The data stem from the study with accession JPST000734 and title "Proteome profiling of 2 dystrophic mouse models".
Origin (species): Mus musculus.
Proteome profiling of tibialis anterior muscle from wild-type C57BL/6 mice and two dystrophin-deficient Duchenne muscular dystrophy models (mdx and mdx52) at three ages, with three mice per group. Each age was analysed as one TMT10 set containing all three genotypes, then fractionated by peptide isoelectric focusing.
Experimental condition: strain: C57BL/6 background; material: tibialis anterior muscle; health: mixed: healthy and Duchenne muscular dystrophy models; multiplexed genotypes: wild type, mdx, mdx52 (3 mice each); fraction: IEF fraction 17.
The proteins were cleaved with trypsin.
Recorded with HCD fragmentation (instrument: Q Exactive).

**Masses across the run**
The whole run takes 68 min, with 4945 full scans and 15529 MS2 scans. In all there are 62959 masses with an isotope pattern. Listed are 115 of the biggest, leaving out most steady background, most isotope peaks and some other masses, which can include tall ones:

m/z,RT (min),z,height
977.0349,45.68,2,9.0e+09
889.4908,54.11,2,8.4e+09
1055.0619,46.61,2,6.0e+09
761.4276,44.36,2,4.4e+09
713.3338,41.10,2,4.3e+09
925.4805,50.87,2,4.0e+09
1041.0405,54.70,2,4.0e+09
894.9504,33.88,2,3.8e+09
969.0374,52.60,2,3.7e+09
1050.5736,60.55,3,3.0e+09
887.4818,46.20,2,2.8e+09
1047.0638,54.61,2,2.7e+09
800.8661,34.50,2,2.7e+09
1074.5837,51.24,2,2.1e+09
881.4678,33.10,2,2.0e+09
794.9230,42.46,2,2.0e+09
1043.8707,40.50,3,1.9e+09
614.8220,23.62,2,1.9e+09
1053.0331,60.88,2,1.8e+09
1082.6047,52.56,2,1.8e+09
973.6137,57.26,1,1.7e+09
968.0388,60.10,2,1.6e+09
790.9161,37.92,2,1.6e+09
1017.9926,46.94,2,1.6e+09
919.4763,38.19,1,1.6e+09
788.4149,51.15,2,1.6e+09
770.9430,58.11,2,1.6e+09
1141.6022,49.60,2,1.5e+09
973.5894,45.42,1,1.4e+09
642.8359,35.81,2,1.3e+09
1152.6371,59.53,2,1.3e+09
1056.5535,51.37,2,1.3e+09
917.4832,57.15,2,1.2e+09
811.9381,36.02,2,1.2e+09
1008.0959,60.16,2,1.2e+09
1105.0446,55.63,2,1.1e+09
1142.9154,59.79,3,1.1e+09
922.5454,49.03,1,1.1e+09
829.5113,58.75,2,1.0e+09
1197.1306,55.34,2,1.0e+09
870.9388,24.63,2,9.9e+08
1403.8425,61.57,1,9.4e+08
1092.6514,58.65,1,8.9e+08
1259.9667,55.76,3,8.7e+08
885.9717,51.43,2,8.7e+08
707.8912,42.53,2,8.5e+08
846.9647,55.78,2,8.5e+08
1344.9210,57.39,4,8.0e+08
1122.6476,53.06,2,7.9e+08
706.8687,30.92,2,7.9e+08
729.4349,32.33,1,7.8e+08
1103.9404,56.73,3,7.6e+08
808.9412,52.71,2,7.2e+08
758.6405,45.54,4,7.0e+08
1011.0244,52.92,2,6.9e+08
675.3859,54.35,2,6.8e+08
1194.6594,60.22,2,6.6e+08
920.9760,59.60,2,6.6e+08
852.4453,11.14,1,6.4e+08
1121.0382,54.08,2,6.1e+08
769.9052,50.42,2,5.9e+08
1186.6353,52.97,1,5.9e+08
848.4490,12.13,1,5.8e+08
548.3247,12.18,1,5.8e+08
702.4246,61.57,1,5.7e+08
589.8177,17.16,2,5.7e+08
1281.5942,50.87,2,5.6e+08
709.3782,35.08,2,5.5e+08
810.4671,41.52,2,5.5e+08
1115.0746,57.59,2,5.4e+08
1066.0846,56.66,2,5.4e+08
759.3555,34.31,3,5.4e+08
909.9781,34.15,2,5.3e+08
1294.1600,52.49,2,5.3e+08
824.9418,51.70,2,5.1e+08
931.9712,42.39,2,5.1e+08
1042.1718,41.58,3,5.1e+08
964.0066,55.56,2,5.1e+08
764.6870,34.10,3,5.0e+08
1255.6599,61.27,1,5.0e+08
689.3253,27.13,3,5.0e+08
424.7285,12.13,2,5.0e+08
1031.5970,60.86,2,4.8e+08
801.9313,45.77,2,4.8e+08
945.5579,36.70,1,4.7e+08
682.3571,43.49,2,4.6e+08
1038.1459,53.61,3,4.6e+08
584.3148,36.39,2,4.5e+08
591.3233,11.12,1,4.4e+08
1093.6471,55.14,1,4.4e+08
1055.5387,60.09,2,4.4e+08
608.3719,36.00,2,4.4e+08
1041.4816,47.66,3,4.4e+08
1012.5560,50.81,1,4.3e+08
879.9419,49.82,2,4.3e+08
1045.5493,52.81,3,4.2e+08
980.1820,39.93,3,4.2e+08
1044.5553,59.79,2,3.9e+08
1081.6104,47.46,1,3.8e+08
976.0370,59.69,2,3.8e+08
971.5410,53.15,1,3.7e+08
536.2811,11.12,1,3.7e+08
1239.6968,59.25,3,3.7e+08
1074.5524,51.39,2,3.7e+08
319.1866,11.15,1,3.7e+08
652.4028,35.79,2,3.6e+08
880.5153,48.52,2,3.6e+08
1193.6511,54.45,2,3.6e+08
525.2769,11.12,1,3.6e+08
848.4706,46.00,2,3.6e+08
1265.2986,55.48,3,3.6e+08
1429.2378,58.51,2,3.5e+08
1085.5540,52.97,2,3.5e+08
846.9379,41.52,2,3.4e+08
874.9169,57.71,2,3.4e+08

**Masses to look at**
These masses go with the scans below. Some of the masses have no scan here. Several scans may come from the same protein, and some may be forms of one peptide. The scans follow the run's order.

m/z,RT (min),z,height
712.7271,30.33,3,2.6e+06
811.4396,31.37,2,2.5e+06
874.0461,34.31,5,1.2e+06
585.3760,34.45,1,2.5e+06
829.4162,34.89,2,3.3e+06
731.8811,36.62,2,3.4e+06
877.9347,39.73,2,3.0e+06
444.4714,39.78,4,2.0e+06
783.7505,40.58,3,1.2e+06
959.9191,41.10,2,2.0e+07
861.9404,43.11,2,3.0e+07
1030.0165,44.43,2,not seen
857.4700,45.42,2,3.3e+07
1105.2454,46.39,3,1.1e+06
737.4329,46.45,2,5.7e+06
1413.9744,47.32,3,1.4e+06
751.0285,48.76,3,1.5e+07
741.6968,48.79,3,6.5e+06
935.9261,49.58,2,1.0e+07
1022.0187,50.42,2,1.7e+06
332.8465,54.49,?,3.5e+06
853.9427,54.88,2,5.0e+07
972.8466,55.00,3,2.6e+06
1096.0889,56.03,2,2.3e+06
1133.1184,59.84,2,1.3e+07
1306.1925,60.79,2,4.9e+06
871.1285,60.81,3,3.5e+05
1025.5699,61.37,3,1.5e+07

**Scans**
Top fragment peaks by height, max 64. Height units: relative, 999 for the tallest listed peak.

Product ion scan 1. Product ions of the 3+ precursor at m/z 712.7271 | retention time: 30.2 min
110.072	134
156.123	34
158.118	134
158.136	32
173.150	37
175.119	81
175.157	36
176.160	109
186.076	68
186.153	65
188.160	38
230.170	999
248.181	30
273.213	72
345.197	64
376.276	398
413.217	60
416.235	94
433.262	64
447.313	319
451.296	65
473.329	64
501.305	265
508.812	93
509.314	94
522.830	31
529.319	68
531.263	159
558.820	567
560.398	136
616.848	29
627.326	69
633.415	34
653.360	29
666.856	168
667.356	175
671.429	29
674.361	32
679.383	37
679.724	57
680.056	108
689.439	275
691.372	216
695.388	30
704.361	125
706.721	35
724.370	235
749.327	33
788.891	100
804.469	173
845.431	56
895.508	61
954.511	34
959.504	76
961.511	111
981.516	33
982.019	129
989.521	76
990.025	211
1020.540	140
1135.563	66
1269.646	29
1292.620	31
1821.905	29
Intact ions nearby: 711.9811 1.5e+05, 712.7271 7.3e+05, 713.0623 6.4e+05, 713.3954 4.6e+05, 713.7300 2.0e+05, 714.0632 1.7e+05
Rank 1: (tmt)-AK(succ)K(tmt)DDTDDEIAK(tmt) (prob. 0.90)
Fragment ions: 230.170 is cleaved tag; 558.820 is b5 2+; 376.276 is y1; 447.313 is y2; 689.439 is y4; 501.305 is b4 2+; 724.370 is b8 2+; 667.356 is b7 2+ 13C; 804.469 is y5; 666.856 is b7 2+; 1020.540 is y7; 560.398 is y3; 788.891 is b9 2+; 273.213 is a1; 529.319 is b2; 1135.563 is y8; 845.431 is b10 2+; 706.721 is prec-H2O 3+; 671.429 is y4-H2O

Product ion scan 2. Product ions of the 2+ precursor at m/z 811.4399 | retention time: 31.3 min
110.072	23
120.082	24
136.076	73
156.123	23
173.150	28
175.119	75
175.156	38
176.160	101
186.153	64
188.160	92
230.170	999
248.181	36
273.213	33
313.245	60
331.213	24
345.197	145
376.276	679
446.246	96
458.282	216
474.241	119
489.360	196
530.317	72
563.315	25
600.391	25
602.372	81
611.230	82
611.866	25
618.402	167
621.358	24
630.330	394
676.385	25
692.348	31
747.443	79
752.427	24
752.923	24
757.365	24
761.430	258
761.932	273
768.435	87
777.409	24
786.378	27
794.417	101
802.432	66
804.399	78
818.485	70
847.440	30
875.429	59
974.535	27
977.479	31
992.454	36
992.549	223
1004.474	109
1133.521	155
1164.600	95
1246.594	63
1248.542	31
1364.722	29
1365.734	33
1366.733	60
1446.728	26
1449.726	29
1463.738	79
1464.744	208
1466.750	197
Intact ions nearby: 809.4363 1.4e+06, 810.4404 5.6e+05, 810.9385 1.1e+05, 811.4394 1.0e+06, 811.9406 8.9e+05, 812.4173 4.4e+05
Rank 1: (tmt)-K(succ)GDSSAEELK(tmt) (prob. 0.90)
Fragment ions: 230.170 is cleaved tag; 376.276 is y1; 630.330 is b3; 992.549 is y7; 458.282 is b1; 489.360 is y2; 618.402 is y3; 1133.521 is b8; 1004.474 is b7; 1164.600 is y9; 747.443 is y4; 804.399 is b5; 818.485 is y5; 802.432 is prec-H2O 2+; 1246.594 is b9; 875.429 is b6; 847.440 is a6; 974.535 is y7-H2O; 786.378 is b5-H2O; 600.391 is y3-H2O

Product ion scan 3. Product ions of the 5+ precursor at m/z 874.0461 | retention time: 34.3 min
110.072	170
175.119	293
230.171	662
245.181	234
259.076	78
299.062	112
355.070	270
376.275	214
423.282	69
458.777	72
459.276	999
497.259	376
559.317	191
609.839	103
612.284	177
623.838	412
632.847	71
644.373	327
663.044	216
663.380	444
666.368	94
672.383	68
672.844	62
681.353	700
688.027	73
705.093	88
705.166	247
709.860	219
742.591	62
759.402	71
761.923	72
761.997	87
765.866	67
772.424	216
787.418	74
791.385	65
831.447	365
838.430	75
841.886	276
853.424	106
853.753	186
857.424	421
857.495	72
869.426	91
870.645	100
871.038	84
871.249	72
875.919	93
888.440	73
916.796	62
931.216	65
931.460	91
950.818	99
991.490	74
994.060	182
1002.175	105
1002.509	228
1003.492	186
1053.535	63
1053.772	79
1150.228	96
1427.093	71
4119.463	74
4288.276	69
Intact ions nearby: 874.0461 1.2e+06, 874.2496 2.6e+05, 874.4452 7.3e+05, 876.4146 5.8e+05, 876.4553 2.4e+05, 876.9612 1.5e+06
Rank 1: (tmt)-QK(tmt)SDAEEDGVTGSQDEEDSK(tmt)PK(tmt)AEEDEILNR as its M+1 isotope (prob. 0.90)
Fragment ions: 459.276 is b4 2+; 681.353 is b8 2+; 230.171 is cleaved tag; 663.380 is y13 3+ 13C; 623.838 is b7 2+; 644.373 is y5; 175.119 is y1; 1002.509 is y23 3+ 13C; 709.860 is b9 2+; 663.044 is y13 3+; 559.317 is b6 2+; 1003.492 is b15 2+; 994.060 is y13 2+; 1002.175 is y23 3+; 1150.228 is y27 3+; 838.430 is b12 2+; 787.418 is y16 3+; 888.440 is y7; 759.402 is y6; 672.844 is b8-NH3 2+

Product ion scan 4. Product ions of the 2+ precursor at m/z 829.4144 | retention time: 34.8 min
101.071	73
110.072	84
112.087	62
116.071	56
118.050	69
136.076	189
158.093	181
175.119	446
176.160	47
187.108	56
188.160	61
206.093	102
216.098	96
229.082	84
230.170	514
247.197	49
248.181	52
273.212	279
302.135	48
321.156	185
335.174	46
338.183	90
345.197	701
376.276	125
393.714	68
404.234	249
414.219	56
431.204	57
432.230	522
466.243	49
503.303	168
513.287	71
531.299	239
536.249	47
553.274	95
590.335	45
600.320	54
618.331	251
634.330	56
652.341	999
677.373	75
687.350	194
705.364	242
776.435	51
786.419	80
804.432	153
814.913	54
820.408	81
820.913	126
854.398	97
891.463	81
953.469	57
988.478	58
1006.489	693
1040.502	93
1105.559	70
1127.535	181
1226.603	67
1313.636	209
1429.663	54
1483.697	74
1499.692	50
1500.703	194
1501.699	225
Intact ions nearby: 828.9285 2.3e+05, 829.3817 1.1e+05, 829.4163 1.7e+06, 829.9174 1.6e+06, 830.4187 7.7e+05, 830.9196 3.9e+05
Rank 1: (tmt)-DSVSSVSDVSQYR (prob. 0.99)
Fragment ions: 652.341 is y5; 345.197 is b1; 1006.489 is b8; 432.230 is b2; 230.170 is cleaved tag; 175.119 is y1; 618.331 is b4; 404.234 is a2; 705.364 is b5; 531.299 is b3; 1313.636 is y12; 687.350 is b5-H2O; 136.076 is immonium Y; 321.156 is y2-NH3; 158.093 is y1-NH3; 1127.535 is y10; 503.303 is a3; 804.432 is b6; 820.913 is prec-H2O 2+ 13C; 854.398 is y7; 216.098 is int. SQ; 553.274 is y4; 1040.502 is y9; 338.183 is y2; 820.408 is prec-H2O 2+; 891.463 is b7; 786.419 is b6-H2O; 677.373 is a5; 101.071 is immonium Q; 513.287 is b3-H2O; 1105.559 is b9; 1226.603 is y11; 112.087 is immonium R-NH3; 988.478 is b8-H2O; 953.469 is y8; 634.330 is y5-H2O; 187.108 is int. SV; 414.219 is b2-H2O; 600.320 is b4-H2O; 776.435 is a6; 466.243 is y3; 302.135 is int. VSD; 536.249 is y4-NH3; 590.335 is a4

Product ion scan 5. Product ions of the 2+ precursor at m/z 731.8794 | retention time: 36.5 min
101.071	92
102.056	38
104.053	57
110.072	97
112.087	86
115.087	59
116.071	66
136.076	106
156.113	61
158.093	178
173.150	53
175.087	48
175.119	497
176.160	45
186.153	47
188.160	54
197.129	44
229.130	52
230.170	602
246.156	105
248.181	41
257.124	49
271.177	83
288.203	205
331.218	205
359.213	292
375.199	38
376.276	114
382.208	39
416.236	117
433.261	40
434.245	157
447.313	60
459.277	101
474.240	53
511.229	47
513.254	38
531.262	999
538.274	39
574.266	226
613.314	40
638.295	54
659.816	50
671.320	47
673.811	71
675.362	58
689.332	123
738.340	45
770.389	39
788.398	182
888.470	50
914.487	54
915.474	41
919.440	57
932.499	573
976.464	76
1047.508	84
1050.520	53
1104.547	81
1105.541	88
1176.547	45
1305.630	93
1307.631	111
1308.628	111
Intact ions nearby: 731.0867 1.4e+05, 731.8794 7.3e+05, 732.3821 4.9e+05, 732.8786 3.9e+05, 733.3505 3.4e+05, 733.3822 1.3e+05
Rank 1: (tmt)-EDGLPM(diox)DLRR (prob. 0.55)
Fragment ions: 531.262 is b3; 230.170 is cleaved tag; 932.499 is y7; 175.119 is y1; 359.213 is b1; 331.218 is y2; 158.093 is y1-NH3; 1105.541 is y9 13C; 112.087 is immonium R-NH3; 1104.547 is y9; 104.053 is immonium M; 914.487 is y7-H2O; 474.240 is b2; 915.474 is y7-NH3; 513.254 is b3-H2O; 102.056 is immonium E

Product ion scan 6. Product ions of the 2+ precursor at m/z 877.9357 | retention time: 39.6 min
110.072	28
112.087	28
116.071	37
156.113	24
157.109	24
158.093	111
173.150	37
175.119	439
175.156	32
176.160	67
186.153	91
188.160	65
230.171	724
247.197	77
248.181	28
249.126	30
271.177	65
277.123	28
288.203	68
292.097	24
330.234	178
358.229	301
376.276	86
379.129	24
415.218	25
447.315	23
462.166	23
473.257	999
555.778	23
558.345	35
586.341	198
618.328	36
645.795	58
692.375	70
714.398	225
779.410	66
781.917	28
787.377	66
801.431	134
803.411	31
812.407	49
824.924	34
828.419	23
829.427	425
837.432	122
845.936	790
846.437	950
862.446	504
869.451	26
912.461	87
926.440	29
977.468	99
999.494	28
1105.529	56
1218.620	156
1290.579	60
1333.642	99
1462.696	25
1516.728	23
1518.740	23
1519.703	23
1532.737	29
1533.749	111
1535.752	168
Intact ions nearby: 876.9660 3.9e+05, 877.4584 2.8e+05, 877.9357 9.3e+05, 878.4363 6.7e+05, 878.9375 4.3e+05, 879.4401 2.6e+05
Rank 1: (tmt)-QDLQDM(ox)SQM(diox)ILR (prob. 0.85)
Fragment ions: 473.257 is b2; 846.437 is prec-CH4SO 2+ 13C; 845.936 is prec-CH4SO 2+; 230.171 is cleaved tag; 862.446 is y7-CH4SO; 175.119 is y1; 829.427 is b5; 358.229 is b1; 714.398 is b4; 586.341 is b3; 330.234 is a1; 1218.620 is y10-CH4SO; 801.431 is a5; 158.093 is y1-NH3; 977.468 is y8-CH4SO; 1333.642 is y11-CH4SO; 912.461 is b6-CH4SO; 692.375 is y5; 288.203 is y2; 779.410 is y6; 271.177 is y2-NH3; 1290.579 is b9-CH4SO; 1105.529 is y9-CH4SO; 812.407 is b5-NH3; 558.345 is a3; 926.440 is y7; 999.494 is b7-CH4SO; 112.087 is immonium R-NH3; 379.129 is int. SQM(diox); 157.109 is y1-H2O

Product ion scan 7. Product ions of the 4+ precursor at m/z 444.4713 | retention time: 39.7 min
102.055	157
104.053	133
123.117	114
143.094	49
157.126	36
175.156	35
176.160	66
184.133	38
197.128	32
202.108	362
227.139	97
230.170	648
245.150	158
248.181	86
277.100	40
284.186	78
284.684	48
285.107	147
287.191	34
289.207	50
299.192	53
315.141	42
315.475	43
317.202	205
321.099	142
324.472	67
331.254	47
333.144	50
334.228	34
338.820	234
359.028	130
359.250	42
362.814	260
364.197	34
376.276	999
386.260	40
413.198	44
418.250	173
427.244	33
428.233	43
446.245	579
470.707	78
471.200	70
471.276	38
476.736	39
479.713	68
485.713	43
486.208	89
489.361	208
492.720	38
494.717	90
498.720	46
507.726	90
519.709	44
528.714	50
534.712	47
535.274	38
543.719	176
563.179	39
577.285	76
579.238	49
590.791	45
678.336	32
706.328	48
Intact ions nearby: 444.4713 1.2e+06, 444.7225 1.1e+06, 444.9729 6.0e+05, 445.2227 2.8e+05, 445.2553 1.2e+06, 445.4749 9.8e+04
Rank 1: (tmt)-SEMEVQDAELK(tmt) and a calcium ion in place of two protons (+37.947 Da), position not fixed by the fragments (prob. 0.90)
Fragment ions: 376.276 is y1; 230.170 is cleaved tag; 446.245 is b2; 489.361 is y2; 317.202 is b1; 418.250 is a2; 102.055 is immonium E; 104.053 is immonium M; 577.285 is b3; 289.207 is a1; 706.328 is b4; 590.791 is y8-H2O 2+; 413.198 is y5-NH3 2+; 428.233 is b2-H2O; 359.250 is y1-NH3; 476.736 is y6-H2O 2+; 535.274 is y7 2+; 678.336 is a4

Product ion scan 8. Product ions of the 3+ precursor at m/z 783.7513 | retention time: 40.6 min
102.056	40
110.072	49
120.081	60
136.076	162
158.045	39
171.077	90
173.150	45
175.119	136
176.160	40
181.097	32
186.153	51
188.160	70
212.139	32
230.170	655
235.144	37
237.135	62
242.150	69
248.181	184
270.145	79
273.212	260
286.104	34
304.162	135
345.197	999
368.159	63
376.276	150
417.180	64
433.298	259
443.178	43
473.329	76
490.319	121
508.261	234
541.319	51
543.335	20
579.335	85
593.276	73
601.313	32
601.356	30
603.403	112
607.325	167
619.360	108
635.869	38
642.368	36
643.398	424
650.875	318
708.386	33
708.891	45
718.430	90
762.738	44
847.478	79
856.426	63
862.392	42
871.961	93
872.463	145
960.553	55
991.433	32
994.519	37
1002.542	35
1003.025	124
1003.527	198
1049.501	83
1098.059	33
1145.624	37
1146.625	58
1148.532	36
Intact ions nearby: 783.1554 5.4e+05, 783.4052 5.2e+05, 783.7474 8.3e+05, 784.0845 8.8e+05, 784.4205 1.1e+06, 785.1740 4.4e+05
Rank 1: (tmt)-DYVPTEDSPRLEVENK(tmt) (prob. 0.99)
Fragment ions: 345.197 is b1; 230.170 is cleaved tag; 650.875 is y9 2+; 508.261 is b2; 1003.527 is y15 2+ 13C; 607.325 is b3; 136.076 is immonium Y; 376.276 is y1; 872.463 is y13 2+ 13C; 1003.025 is y15 2+; 490.319 is y2; 619.360 is y3; 871.961 is y13 2+; 718.430 is y4; 579.335 is a3; 1049.501 is b7; 847.478 is y5; 960.553 is y6; 708.891 is y10 2+ 13C; 443.178 is int. PTED; 102.056 is immonium E; 994.519 is y15-NH3 2+; 642.368 is y9-NH3 2+; 708.386 is y10 2+; 601.356 is y3-H2O

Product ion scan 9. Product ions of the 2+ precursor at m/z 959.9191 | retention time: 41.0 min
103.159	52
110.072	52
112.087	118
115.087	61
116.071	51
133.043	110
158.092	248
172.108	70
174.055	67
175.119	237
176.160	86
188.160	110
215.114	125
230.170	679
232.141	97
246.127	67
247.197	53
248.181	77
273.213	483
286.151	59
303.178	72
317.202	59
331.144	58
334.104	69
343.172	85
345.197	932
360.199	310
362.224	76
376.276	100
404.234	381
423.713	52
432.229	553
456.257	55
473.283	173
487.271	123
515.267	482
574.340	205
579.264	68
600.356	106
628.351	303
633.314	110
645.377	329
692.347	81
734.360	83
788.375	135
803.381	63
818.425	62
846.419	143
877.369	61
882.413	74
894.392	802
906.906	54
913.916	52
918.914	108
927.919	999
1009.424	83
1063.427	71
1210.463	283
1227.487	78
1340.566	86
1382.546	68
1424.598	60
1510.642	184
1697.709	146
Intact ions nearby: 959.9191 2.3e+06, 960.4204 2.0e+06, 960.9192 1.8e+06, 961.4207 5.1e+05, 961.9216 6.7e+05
Rank 1: (tmt)-DSM(ox)IW(diox)DC(cam)TC(cam)IGAGR (prob. 0.90)
Fragment ions: 927.919 is prec-CH4SO 2+; 345.197 is b1; 894.392 is y8; 230.170 is cleaved tag; 432.229 is b2; 515.267 is b3-CH4SO; 404.234 is a2; 360.199 is y4; 628.351 is b4-CH4SO; 1210.463 is y10-NH3; 158.092 is y1-NH3; 175.119 is y1; 1510.642 is y13-CH4SO; 473.283 is y5; 846.419 is b5-CH4SO; 215.114 is y2-NH3; 112.087 is immonium R-NH3; 133.043 is immonium C(cam); 633.314 is y6; 232.141 is y2; 1340.566 is y11; 343.172 is y4-NH3; 1009.424 is y9; 734.360 is y7; 692.347 is b4; 1227.487 is y10; 303.178 is y3; 334.104 is int. W(diox)D; 579.264 is b3; 877.369 is y8-NH3; 286.151 is y3-NH3; 317.202 is a1; 331.144 is int. C(cam)IG; 456.257 is y5-NH3

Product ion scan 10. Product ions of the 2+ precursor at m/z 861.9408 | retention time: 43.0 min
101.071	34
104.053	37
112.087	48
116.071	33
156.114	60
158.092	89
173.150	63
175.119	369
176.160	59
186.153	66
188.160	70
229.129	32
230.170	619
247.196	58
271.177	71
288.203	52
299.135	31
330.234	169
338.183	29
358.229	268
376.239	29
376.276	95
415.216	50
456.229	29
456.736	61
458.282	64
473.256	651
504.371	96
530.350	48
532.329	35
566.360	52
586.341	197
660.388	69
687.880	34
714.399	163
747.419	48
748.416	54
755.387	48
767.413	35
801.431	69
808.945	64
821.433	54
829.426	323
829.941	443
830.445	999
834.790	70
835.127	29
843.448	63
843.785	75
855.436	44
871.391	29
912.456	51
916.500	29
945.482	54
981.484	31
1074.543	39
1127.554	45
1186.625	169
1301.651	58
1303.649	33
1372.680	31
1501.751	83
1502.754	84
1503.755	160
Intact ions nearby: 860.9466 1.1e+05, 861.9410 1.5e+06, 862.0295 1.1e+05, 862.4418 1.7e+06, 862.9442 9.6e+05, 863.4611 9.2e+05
Relative to scan 6, this peptide measures about 31.99 Da lighter. Shared peaks include that scan's b1, b2, b3, b4, b5, y1 and y2. Moved by the same mass: scan 6's y5 to 660.388, y6 to 747.419.
Rank 1: (tmt)-QDLQDM(ox)SQMILR (prob. 0.99)
Fragment ions: 473.256 is b2; 230.170 is cleaved tag; 829.941 is prec-CH4SO 2+; 175.119 is y1; 829.426 is b5; 358.229 is b1; 586.341 is b3; 1186.625 is y10-CH4SO; 330.234 is a1; 714.399 is b4; 158.092 is y1-NH3; 271.177 is y2-NH3; 660.388 is y5; 801.431 is a5; 1301.651 is y11-CH4SO; 945.482 is y8-CH4SO; 288.203 is y2; 747.419 is y6; 112.087 is immonium R-NH3; 1127.554 is b8-CH4SO; 104.053 is immonium M; 532.329 is y4; 101.071 is immonium Q; 456.229 is b2-NH3

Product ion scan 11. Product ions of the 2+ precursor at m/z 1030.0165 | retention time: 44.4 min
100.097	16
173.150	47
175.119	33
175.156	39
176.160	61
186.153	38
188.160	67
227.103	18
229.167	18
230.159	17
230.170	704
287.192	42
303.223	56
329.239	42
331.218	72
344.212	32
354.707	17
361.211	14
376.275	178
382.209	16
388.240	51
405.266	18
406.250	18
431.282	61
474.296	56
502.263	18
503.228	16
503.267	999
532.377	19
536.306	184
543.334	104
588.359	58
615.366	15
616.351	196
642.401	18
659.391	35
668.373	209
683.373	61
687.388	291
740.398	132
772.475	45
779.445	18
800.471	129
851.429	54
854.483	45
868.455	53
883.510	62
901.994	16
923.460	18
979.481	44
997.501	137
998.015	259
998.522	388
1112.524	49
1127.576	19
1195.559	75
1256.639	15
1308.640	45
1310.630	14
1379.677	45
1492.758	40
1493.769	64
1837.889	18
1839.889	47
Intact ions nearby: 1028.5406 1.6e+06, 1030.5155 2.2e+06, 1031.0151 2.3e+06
Rank 1: (tmt)-TGDIALM(ox)DEQGFC(cam)K(tmt) (prob. 0.99)
Fragment ions: 503.267 is b3; 230.170 is cleaved tag; 998.522 is prec-CH4SO 2+ 13C; 687.388 is b5; 998.015 is prec-CH4SO 2+; 616.351 is b4; 536.306 is y2; 376.275 is y1; 997.501 is y6; 740.398 is y4; 800.471 is b6; 1195.559 is y8-CH4SO; 331.218 is b1; 1493.769 is y11-CH4SO 13C; 883.510 is b7-CH4SO; 683.373 is y3; 588.359 is a4; 303.223 is a1; 851.429 is y5-NH3; 868.455 is y5; 388.240 is b2; 1112.524 is y7; 1308.640 is y9-CH4SO; 1379.677 is y10-CH4SO; 772.475 is a6; 979.481 is y6-H2O; 1492.758 is y11-CH4SO; 659.391 is a5; 1127.576 is b9-CH4SO

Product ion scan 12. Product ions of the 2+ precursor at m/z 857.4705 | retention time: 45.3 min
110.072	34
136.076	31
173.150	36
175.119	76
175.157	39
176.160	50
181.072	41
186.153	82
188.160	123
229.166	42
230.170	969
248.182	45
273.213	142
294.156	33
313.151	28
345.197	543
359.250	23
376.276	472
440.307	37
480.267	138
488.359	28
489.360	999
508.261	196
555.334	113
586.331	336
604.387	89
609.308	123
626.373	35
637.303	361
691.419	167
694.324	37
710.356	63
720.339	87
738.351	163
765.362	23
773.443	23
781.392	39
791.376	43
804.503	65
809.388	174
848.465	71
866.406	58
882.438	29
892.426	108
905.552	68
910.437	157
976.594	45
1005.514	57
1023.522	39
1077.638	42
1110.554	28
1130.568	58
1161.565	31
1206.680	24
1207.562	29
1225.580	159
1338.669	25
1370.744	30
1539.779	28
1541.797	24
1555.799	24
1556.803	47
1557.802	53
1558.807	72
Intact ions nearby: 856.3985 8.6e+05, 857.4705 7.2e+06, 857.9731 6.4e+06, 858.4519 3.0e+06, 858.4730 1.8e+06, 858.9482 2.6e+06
Rank 1: (tmt)-DYETATLSDIK(tmt) (prob. 0.99)
Fragment ions: 489.360 is y2; 230.170 is cleaved tag; 345.197 is b1; 376.276 is y1; 637.303 is b3; 508.261 is b2; 809.388 is b5; 691.419 is y4; 738.351 is b4; 1225.580 is b9; 910.437 is b6; 480.267 is a2; 609.308 is a3; 892.426 is b6-H2O; 604.387 is y3; 720.339 is b4-H2O; 848.465 is prec-H2O 2+; 905.552 is y6; 804.503 is y5; 710.356 is a4; 1005.514 is b7-H2O; 976.594 is y7; 791.376 is b5-H2O; 1077.638 is y8; 781.392 is a5; 1023.522 is b7; 136.076 is immonium Y; 1207.562 is b9-H2O; 882.438 is a6; 1110.554 is b8; 1338.669 is b10; 1206.680 is y9; 359.250 is y1-NH3

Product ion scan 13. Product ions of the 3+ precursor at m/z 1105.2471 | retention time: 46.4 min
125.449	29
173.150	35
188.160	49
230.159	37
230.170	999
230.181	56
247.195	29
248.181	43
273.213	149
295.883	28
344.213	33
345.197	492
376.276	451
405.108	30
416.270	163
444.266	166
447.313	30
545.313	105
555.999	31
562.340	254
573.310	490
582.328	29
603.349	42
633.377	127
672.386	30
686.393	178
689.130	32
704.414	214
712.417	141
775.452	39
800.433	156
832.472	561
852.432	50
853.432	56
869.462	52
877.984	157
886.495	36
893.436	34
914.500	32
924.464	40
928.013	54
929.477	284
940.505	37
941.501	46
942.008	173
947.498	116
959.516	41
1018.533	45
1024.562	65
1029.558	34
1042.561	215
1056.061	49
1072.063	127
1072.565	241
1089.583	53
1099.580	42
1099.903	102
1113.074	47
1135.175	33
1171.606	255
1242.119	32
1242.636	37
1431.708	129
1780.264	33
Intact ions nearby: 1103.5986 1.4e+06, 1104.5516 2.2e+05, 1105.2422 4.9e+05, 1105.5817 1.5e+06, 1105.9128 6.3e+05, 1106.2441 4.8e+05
Rank 1: (tmt)-DVELNELEPEK(tmt)QPMNAADGAAAGEK(tmt) (prob. 0.99)
Fragment ions: 230.170 is cleaved tag; 832.472 is y7; 345.197 is b1; 573.310 is b3; 376.276 is y1; 929.477 is b6; 1171.606 is b8; 562.340 is y3; 1072.565 is y17 2+ 13C; 1042.561 is b7; 704.414 is y5; 686.393 is b4; 942.008 is b12 2+; 444.266 is b2; 416.270 is a2; 877.984 is b11 2+; 800.433 is b5; 712.417 is int. PEK(tmt)Q; 1431.708 is y13; 633.377 is y4; 1072.063 is y17 2+; 947.498 is y8; 545.313 is a3; 1089.583 is y10; 869.462 is b11-NH3 2+; 1056.061 is b14 2+; 1113.074 is b15 2+; 1018.533 is y9; 1099.580 is prec-NH3 3+; 775.452 is y6

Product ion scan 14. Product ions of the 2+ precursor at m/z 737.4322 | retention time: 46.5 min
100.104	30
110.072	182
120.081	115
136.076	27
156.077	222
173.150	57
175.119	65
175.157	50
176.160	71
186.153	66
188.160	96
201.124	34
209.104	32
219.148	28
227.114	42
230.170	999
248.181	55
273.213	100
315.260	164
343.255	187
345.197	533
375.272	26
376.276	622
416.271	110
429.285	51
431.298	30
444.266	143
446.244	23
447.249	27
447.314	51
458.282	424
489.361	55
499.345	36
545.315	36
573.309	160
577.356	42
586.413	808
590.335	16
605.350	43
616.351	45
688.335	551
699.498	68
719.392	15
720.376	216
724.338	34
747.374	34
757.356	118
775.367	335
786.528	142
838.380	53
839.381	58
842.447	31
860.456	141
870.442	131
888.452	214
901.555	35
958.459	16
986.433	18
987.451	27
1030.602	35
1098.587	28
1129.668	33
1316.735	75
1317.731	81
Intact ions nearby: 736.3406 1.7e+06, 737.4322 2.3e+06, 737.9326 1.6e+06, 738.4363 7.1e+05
Rank 1: (tmt)-DVEDSLPIK(tmt) (prob. 0.99)
Fragment ions: 230.170 is cleaved tag; 586.413 is y3; 376.276 is y1; 688.335 is b4; 345.197 is b1; 775.367 is b5; 888.452 is b6; 573.309 is b3; 444.266 is b2; 786.528 is y5; 860.456 is a6; 870.442 is b6-H2O; 757.356 is b5-H2O; 416.271 is a2; 699.498 is y4; 489.361 is y2; 545.315 is a3; 901.555 is y6; 1030.602 is y7; 747.374 is a5; 201.124 is int. SL; 1129.668 is y8; 1098.587 is b8

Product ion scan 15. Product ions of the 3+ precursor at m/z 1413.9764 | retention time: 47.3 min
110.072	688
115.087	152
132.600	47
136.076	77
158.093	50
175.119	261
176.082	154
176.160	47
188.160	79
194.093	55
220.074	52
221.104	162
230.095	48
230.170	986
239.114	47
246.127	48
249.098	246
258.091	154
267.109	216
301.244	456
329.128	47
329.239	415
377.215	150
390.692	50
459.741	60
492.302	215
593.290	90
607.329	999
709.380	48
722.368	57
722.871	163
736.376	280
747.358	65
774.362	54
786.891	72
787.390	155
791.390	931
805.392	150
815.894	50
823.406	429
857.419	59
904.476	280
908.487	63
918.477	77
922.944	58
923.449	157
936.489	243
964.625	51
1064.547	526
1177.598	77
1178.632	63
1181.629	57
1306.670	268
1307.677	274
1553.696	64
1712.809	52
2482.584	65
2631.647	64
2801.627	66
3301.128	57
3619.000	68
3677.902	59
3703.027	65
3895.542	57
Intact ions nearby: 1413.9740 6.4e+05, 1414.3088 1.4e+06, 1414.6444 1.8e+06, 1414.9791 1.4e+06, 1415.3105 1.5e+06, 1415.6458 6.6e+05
Rank 1: (tmt)-VYDESIQLEHEGTNPC(cam)SVNNGDC(cam)SQLC(cam)LPTSETTR (prob. 0.99)
Fragment ions: 607.329 is b3; 230.170 is cleaved tag; 791.390 is y7; 110.072 is immonium H; 1064.547 is b7; 301.244 is a1; 823.406 is b5; 329.239 is b1; 736.376 is b4; 904.476 is y8; 1307.677 is b9 13C; 1306.670 is b9; 175.119 is y1; 249.098 is int. EH-H2O; 936.489 is b6; 267.109 is int. EH; 492.302 is b2; 258.091 is int. PC(cam); 805.392 is b5-H2O; 377.215 is y3; 593.290 is y5; 918.477 is b6-H2O; 136.076 is immonium Y; 1177.598 is y10; 786.891 is b11 2+; 908.487 is a6; 857.419 is b13-NH3 2+; 922.944 is b14 2+; 722.368 is b10 2+; 774.362 is y7-NH3; 158.093 is y1-NH3; 230.095 is int. PC(cam)-CO; 239.114 is int. EH-CO

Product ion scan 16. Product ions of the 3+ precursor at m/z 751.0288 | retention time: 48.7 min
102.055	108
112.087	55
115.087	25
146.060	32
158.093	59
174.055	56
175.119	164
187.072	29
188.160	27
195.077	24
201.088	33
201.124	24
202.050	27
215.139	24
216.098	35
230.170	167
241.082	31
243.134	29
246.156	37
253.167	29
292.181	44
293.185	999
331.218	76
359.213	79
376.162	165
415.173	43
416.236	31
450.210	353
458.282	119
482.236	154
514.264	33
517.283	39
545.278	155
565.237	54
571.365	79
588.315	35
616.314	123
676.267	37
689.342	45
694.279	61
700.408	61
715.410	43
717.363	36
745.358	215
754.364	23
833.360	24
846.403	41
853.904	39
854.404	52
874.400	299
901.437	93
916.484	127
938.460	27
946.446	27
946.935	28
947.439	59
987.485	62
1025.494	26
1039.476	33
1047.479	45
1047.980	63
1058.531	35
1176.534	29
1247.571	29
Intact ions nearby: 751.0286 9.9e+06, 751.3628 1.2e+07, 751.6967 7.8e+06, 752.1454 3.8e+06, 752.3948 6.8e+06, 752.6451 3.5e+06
Rank 1: (tmt)-EGEAEELATELREDGW(diox)R (prob. 0.90)
Fragment ions: 450.210 is y3; 874.400 is b6; 745.358 is b5; 230.170 is cleaved tag; 376.162 is y2-NH3; 175.119 is y1; 545.278 is b3; 482.236 is y7 2+; 616.314 is b4; 102.055 is immonium E; 901.437 is b14 2+; 359.213 is b1; 331.218 is a1; 987.485 is b7; 694.279 is y5; 947.439 is y16 2+ 13C; 158.093 is y1-NH3; 112.087 is immonium R-NH3; 565.237 is y4; 854.404 is y14 2+ 13C; 689.342 is y11 2+; 846.403 is a6; 517.283 is a3; 853.904 is y14 2+; 676.267 is y5-H2O; 717.363 is a5; 1058.531 is b8; 514.264 is int. LRED; 201.088 is int. EA; 416.236 is b2; 187.072 is int. GE; 1247.571 is y10-NH3; 1176.534 is y9-NH3; 243.134 is int. EL; 946.935 is y16 2+; 946.446 is y7-NH3; 833.360 is y6-NH3; 215.139 is int. EL-CO

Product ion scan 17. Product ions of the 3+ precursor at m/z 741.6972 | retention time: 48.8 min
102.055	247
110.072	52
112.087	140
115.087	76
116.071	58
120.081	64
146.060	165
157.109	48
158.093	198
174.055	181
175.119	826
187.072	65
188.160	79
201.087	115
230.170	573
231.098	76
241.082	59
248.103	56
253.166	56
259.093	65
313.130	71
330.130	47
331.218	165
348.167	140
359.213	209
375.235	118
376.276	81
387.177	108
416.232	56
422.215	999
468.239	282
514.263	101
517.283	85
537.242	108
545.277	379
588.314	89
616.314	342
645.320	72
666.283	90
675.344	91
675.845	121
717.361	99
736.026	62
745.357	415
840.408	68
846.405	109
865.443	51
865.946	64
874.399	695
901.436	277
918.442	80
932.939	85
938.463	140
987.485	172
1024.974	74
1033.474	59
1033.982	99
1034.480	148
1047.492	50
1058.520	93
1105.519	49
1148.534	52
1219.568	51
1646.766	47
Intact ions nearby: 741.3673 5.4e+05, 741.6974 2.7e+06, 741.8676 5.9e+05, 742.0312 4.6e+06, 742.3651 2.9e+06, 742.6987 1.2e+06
Against scan 16, the neutral mass is about 27.99 Da lighter. The peaks in common include scan 16's b3, b4, b5, b6, b7, b8, b14 2+ and y1. Moved by the same mass, divided by the ion's charge: that scan's y3 to 422.215, y4 to 537.242, y5 to 666.283, y7 2+ to 468.239, y11 2+ to 675.344.
Rank 1: (tmt)-EGEAEELATELREDGW(kyn)R (prob. 0.90)
Fragment ions: 422.215 is y3; 175.119 is y1; 874.399 is b6; 230.170 is cleaved tag; 745.357 is b5; 545.277 is b3; 616.314 is b4; 468.239 is y7 2+; 901.436 is b14 2+; 102.055 is immonium E; 359.213 is b1; 158.093 is y1-NH3; 987.485 is b7; 331.218 is a1; 348.167 is y2-NH3; 112.087 is immonium R-NH3; 675.845 is y11 2+ 13C; 201.087 is int. EA; 846.405 is a6; 537.242 is y4; 514.263 is int. LRED; 717.361 is a5; 1058.520 is b8; 675.344 is y11 2+; 666.283 is y5; 517.283 is a3; 932.939 is y16 2+; 918.442 is y7-NH3; 231.098 is int. TE; 259.093 is int. EE; 187.072 is int. GE; 736.026 is prec-NH3 3+; 241.082 is int. EE-H2O; 248.103 is int. GW(kyn); 416.232 is b2; 1148.534 is y9-NH3; 1219.568 is y10-NH3; 1047.492 is y8-NH3; 157.109 is y1-H2O; 330.130 is int. EAE

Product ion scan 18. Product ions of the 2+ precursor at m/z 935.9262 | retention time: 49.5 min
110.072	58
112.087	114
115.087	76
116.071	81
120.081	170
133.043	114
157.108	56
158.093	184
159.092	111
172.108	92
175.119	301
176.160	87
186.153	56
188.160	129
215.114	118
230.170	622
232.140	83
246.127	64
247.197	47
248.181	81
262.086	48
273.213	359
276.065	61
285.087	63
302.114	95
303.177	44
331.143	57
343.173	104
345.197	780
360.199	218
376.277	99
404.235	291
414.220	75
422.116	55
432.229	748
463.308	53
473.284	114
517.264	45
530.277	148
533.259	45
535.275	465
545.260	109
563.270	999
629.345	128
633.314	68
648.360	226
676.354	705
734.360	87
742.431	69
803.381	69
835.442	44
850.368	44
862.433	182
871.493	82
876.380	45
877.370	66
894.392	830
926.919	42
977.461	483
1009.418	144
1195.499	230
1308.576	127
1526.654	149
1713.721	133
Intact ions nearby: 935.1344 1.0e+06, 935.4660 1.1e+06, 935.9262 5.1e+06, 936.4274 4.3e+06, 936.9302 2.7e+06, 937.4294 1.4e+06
Against scan 9, the neutral mass is about 47.99 Da lighter. Shared peaks include that scan's y2, y3, y4, y5, y6, y7, y8 and y9.
Rank 1: (tmt)-DSMIWDC(cam)TC(cam)IGAGR (prob. 0.99)
Fragment ions: 563.270 is b3; 894.392 is y8; 345.197 is b1; 432.229 is b2; 676.354 is b4; 230.170 is cleaved tag; 977.461 is b6; 535.275 is a3; 175.119 is y1; 404.235 is a2; 1195.499 is y10; 648.360 is a4; 360.199 is y4; 158.093 is y1-NH3; 862.433 is b5; 1526.654 is y13; 1009.418 is y9; 1308.576 is y11; 215.114 is y2-NH3; 133.043 is immonium C(cam); 112.087 is immonium R-NH3; 473.284 is y5; 159.092 is immonium W; 545.260 is b3-H2O; 343.173 is y4-NH3; 302.114 is int. WD; 734.360 is y7; 232.140 is y2; 414.220 is b2-H2O; 633.314 is y6; 877.370 is y8-NH3; 276.065 is int. DC(cam); 331.143 is int. C(cam)IG; 157.108 is y1-H2O; 422.116 is int. C(cam)TC(cam); 262.086 is int. C(cam)T; 876.380 is y8-H2O; 303.177 is y3; 926.919 is prec-H2O 2+

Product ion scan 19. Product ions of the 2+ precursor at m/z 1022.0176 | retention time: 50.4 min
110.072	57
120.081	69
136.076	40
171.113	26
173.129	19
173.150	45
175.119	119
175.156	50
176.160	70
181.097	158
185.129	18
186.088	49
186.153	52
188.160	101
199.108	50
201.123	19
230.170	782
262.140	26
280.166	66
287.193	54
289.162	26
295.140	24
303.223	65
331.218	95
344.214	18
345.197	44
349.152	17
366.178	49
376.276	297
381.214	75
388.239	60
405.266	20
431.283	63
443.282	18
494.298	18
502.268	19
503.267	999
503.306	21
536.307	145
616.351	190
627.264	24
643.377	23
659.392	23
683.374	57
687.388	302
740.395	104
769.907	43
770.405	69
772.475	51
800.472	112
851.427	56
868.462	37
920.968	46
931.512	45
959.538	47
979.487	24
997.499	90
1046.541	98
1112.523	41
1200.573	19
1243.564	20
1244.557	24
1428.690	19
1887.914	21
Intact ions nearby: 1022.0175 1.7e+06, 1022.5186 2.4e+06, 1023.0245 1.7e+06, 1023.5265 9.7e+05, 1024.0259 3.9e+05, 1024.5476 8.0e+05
Against scan 11, the neutral mass is about 16.00 Da lighter. The peaks in common include that scan's b6, y1, y2, y3, y4, y5, y6 and y7.
Rank 1: (tmt)-TGDIALMDEQGFC(cam)K(tmt) (prob. 0.99)
Fragment ions: 503.267 is b3; 230.170 is cleaved tag; 687.388 is b5; 376.276 is y1; 616.351 is b4; 536.307 is y2; 800.472 is b6; 740.395 is y4; 1046.541 is b8; 331.218 is b1; 997.499 is y6; 120.081 is immonium F; 303.223 is a1; 388.239 is b2; 683.374 is y3; 851.427 is y5-NH3; 772.475 is a6; 186.088 is int. QG; 931.512 is b7; 1112.523 is y7; 868.462 is y5; 1244.557 is y8 13C; 979.487 is y6-H2O; 659.392 is a5; 1243.564 is y8; 185.129 is int. IA

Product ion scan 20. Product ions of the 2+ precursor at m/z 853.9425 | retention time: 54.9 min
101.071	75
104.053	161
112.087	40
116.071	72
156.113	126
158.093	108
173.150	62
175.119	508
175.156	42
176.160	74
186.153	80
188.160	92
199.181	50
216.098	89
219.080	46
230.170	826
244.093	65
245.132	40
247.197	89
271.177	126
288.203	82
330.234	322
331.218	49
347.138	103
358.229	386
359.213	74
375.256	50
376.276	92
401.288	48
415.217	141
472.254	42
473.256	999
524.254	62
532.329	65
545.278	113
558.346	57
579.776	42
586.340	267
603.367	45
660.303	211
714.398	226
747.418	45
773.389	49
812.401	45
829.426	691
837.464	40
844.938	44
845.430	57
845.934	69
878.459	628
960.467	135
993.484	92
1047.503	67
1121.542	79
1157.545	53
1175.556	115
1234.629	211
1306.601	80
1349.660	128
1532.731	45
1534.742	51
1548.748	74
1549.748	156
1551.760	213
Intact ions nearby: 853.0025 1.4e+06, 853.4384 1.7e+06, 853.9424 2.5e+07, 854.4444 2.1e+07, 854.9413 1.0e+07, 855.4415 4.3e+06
Compared with scan 10, the neutral mass is about 16.00 Da lighter. The peaks in common include that scan's b2, b3, b4, b5, y1, y2, y4 and y6.
Rank 1: (tmt)-QDLQDMSQMILR (prob. 0.99)
Fragment ions: 473.256 is b2; 230.170 is cleaved tag; 829.426 is b5; 878.459 is y7; 175.119 is y1; 358.229 is b1; 330.234 is a1; 586.340 is b3; 714.398 is b4; 1234.629 is y10; 104.053 is immonium M; 960.467 is b6; 1349.660 is y11; 271.177 is y2-NH3; 1175.556 is b8; 158.093 is y1-NH3; 347.138 is int. MSQ; 993.484 is y8; 216.098 is int. SQ; 288.203 is y2; 1306.601 is b9; 1121.542 is y9; 101.071 is immonium Q; 845.934 is prec-NH3 2+ 13C; 1047.503 is b7; 532.329 is y4; 244.093 is int. QD; 558.346 is a3; 845.430 is prec-NH3 2+; 1157.545 is b8-H2O; 401.288 is y3; 219.080 is int. MS; 812.401 is b5-NH3; 747.418 is y6; 844.938 is prec-H2O 2+; 245.132 is int. MI; 112.087 is immonium R-NH3

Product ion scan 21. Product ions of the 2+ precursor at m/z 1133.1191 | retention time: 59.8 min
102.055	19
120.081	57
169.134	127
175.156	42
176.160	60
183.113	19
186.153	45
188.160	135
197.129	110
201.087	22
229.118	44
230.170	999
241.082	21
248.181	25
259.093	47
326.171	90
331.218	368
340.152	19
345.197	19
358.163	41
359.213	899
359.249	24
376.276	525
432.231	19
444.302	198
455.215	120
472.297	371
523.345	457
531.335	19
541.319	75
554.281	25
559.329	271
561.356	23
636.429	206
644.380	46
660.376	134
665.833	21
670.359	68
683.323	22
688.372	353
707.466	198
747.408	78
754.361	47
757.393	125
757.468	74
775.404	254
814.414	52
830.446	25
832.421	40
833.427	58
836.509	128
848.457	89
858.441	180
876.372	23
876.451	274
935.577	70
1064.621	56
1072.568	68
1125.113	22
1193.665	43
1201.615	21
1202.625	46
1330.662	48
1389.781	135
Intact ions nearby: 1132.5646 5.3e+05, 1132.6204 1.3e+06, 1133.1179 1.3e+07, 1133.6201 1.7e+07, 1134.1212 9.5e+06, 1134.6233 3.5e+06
Rank 1: (tmt)-EISESTPVEEVEALFK(tmt) (prob. 0.99)
Fragment ions: 230.170 is cleaved tag; 359.213 is b1; 376.276 is y1; 523.345 is y2; 472.297 is b2; 331.218 is a1; 688.372 is b4; 876.451 is b6; 559.329 is b3; 775.404 is b5; 636.429 is y3; 444.302 is a2; 707.466 is y4; 858.441 is b6-H2O; 1389.781 is y10; 660.376 is a4; 836.509 is y5; 169.134 is int. PV-CO; 757.393 is b5-H2O; 455.215 is int. PVEE; 197.129 is int. PV; 326.171 is int. PVE; 848.457 is a6; 747.408 is a5; 541.319 is b3-H2O; 935.577 is y6; 1072.568 is b8; 670.359 is b4-H2O; 120.081 is immonium F; 1064.621 is y7; 1330.662 is b10; 259.093 is int. EE; 229.118 is int. VE; 1193.665 is y8; 358.163 is int. VEE; 554.281 is int. PVEEV; 359.249 is y1-NH3; 683.323 is int. PVEEVE; 201.087 is int. EA; 1201.615 is b9; 241.082 is int. EE-H2O; 102.055 is immonium E; 340.152 is int. VEE-H2O; 531.335 is a3

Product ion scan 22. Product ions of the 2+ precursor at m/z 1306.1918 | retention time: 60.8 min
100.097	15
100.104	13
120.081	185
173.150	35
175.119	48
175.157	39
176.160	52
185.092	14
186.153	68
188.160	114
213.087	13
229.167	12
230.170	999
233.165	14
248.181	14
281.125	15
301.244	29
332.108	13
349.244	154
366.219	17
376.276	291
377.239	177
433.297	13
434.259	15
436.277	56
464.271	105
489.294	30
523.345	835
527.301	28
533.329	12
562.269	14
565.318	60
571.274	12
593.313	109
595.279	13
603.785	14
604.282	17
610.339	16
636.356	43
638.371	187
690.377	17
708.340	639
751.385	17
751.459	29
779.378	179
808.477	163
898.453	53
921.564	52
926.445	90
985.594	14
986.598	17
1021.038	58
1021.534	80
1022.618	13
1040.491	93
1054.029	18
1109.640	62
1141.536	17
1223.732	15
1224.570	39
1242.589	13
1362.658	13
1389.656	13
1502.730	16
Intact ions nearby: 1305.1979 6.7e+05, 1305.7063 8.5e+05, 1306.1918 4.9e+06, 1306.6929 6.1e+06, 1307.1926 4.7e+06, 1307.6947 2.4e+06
Rank 1: (tmt)-FSEDAFNTTFISTIGIDFK(tmt) (prob. 0.99)
Fragment ions: 230.170 is cleaved tag; 523.345 is y2; 708.340 is b4; 376.276 is y1; 638.371 is y3; 120.081 is immonium F; 779.378 is b5; 377.239 is b1; 808.477 is y5; 349.244 is a1; 593.313 is b3; 464.271 is b2; 1040.491 is b7; 926.445 is b6; 1109.640 is y8; 565.318 is a3; 436.277 is a2; 898.453 is a6; 921.564 is y6; 1224.570 is b9-H2O; 751.459 is y4; 751.385 is a5; 1141.536 is b8; 1502.730 is b11; 1022.618 is y7; 1242.589 is b9; 332.108 is int. SED; 1389.656 is b10

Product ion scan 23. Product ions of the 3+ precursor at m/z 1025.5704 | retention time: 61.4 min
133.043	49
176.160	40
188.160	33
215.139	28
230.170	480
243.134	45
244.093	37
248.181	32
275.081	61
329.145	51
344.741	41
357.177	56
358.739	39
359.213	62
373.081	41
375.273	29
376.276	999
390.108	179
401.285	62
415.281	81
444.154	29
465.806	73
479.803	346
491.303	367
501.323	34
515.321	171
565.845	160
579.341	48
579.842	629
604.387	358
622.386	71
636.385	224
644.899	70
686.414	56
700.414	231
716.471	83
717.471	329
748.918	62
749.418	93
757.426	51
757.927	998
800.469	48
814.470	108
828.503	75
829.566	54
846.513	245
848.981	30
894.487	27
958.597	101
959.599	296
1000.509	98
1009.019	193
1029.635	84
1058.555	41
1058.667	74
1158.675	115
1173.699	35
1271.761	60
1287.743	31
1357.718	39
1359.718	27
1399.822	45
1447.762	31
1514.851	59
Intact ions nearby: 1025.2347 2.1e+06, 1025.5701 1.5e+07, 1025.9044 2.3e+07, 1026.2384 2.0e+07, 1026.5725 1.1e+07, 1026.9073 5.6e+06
Rank 1: (tmt)-EK(tmt)IEAELQDIC(cam)NDVLELLDK(tmt) (prob. 0.99)
Fragment ions: 376.276 is y1; 757.927 is b9 2+; 579.842 is b6 2+; 230.170 is cleaved tag; 491.303 is y2; 604.387 is y3; 479.803 is b4 2+; 717.471 is y4; 959.599 is y6; 846.513 is y5; 700.414 is b8 2+; 636.385 is b7 2+; 1009.019 is b13 2+; 390.108 is int. C(cam)ND; 515.321 is b5 2+; 1158.675 is b6; 814.470 is b10 2+; 958.597 is b4; 1000.509 is b13-NH3 2+; 749.418 is b9-NH3 2+; 1029.635 is b5; 716.471 is b2; 415.281 is b3 2+; 828.503 is y5-H2O; 1058.667 is y7; 748.918 is b9-H2O 2+; 359.213 is b1; 275.081 is int. C(cam)N; 1271.761 is b7; 1514.851 is b9; 357.177 is int. LQD; 329.145 is int. NDV; 133.043 is immonium C(cam); 1399.822 is b8; 243.134 is int. IE; 1058.555 is b14 2+; 358.739 is b2 2+; 244.093 is int. QD; 1173.699 is y8; 1287.743 is y9; 1447.762 is y10; 215.139 is int. IE-CO; 894.487 is b11 2+

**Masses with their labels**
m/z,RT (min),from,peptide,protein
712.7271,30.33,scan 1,(tmt)-AK(succ)K(tmt)DDTDDEIAK(tmt),Canx
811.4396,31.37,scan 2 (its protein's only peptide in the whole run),(tmt)-K(succ)GDSSAEELK(tmt),Rpl13 (rests on one peptide)
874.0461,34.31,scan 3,(tmt)-QK(tmt)SDAEEDGVTGSQDEEDSK(tmt)PK(tmt)AEEDEILNR as its M+1 isotope,Canx
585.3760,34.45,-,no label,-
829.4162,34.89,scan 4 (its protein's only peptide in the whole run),(tmt)-DSVSSVSDVSQYR,Eps8 (rests on one peptide)
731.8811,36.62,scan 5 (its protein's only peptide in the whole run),(tmt)-EDGLPM(diox)DLRR (uncertain),"Ccdc141, if the peptide is right (rests on one peptide)"
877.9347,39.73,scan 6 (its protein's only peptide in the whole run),(tmt)-QDLQDM(ox)SQM(diox)ILR,Padi2 (rests on one peptide)
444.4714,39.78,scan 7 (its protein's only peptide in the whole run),(tmt)-SEMEVQDAELK(tmt) + a calcium ion in place of two protons (+37.947 Da) (site open),Pa2g4 (rests on one peptide)
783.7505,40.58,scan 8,(tmt)-DYVPTEDSPRLEVENK(tmt),Myom1
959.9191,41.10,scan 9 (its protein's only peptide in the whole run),(tmt)-DSM(ox)IW(diox)DC(cam)TC(cam)IGAGR,Fn1 (rests on one peptide)
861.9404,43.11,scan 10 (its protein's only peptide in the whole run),(tmt)-QDLQDM(ox)SQMILR,Padi2 (rests on one peptide)
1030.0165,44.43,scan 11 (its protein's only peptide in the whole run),(tmt)-TGDIALM(ox)DEQGFC(cam)K(tmt),Acsf2 (rests on one peptide)
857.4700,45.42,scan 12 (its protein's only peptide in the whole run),(tmt)-DYETATLSDIK(tmt),Actn4 (rests on one peptide)
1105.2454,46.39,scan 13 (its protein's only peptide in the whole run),(tmt)-DVELNELEPEK(tmt)QPMNAADGAAAGEK(tmt),Slc3a2 (or a close relative) (rests on one peptide)
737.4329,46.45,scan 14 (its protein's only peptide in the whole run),(tmt)-DVEDSLPIK(tmt),Son (rests on one peptide)
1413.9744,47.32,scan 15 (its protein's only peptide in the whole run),(tmt)-VYDESIQLEHEGTNPC(cam)SVNNGDC(cam)SQLC(cam)LPTSETTR,Lrp1 (rests on one peptide)
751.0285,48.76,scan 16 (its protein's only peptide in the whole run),(tmt)-EGEAEELATELREDGW(diox)R,Sbk2 (rests on one peptide)
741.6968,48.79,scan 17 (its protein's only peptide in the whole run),(tmt)-EGEAEELATELREDGW(kyn)R,Sbk2 (rests on one peptide)
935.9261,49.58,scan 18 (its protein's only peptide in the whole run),(tmt)-DSMIWDC(cam)TC(cam)IGAGR,Fn1 (rests on one peptide)
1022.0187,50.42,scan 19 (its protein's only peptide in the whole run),(tmt)-TGDIALMDEQGFC(cam)K(tmt),Acsf2 (rests on one peptide)
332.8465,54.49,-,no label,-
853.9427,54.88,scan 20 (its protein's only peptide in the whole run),(tmt)-QDLQDMSQMILR,Padi2 (rests on one peptide)
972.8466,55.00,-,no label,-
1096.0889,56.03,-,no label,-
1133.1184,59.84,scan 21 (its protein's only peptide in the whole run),(tmt)-EISESTPVEEVEALFK(tmt),Larp4b (rests on one peptide)
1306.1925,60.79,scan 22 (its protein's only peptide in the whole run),(tmt)-FSEDAFNTTFISTIGIDFK(tmt),Rab8b (rests on one peptide)
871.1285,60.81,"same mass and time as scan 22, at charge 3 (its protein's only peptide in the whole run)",(tmt)-FSEDAFNTTFISTIGIDFK(tmt),Rab8b (rests on one peptide)
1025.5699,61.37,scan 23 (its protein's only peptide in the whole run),(tmt)-EK(tmt)IEAELQDIC(cam)NDVLELLDK(tmt),Ywhab (rests on one peptide)

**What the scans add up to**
- Scans 1 and 3: 2 peptides of Calnexin (Canx, P35564). These scans cover residues 89-100 and 551-581 of its 591 residues.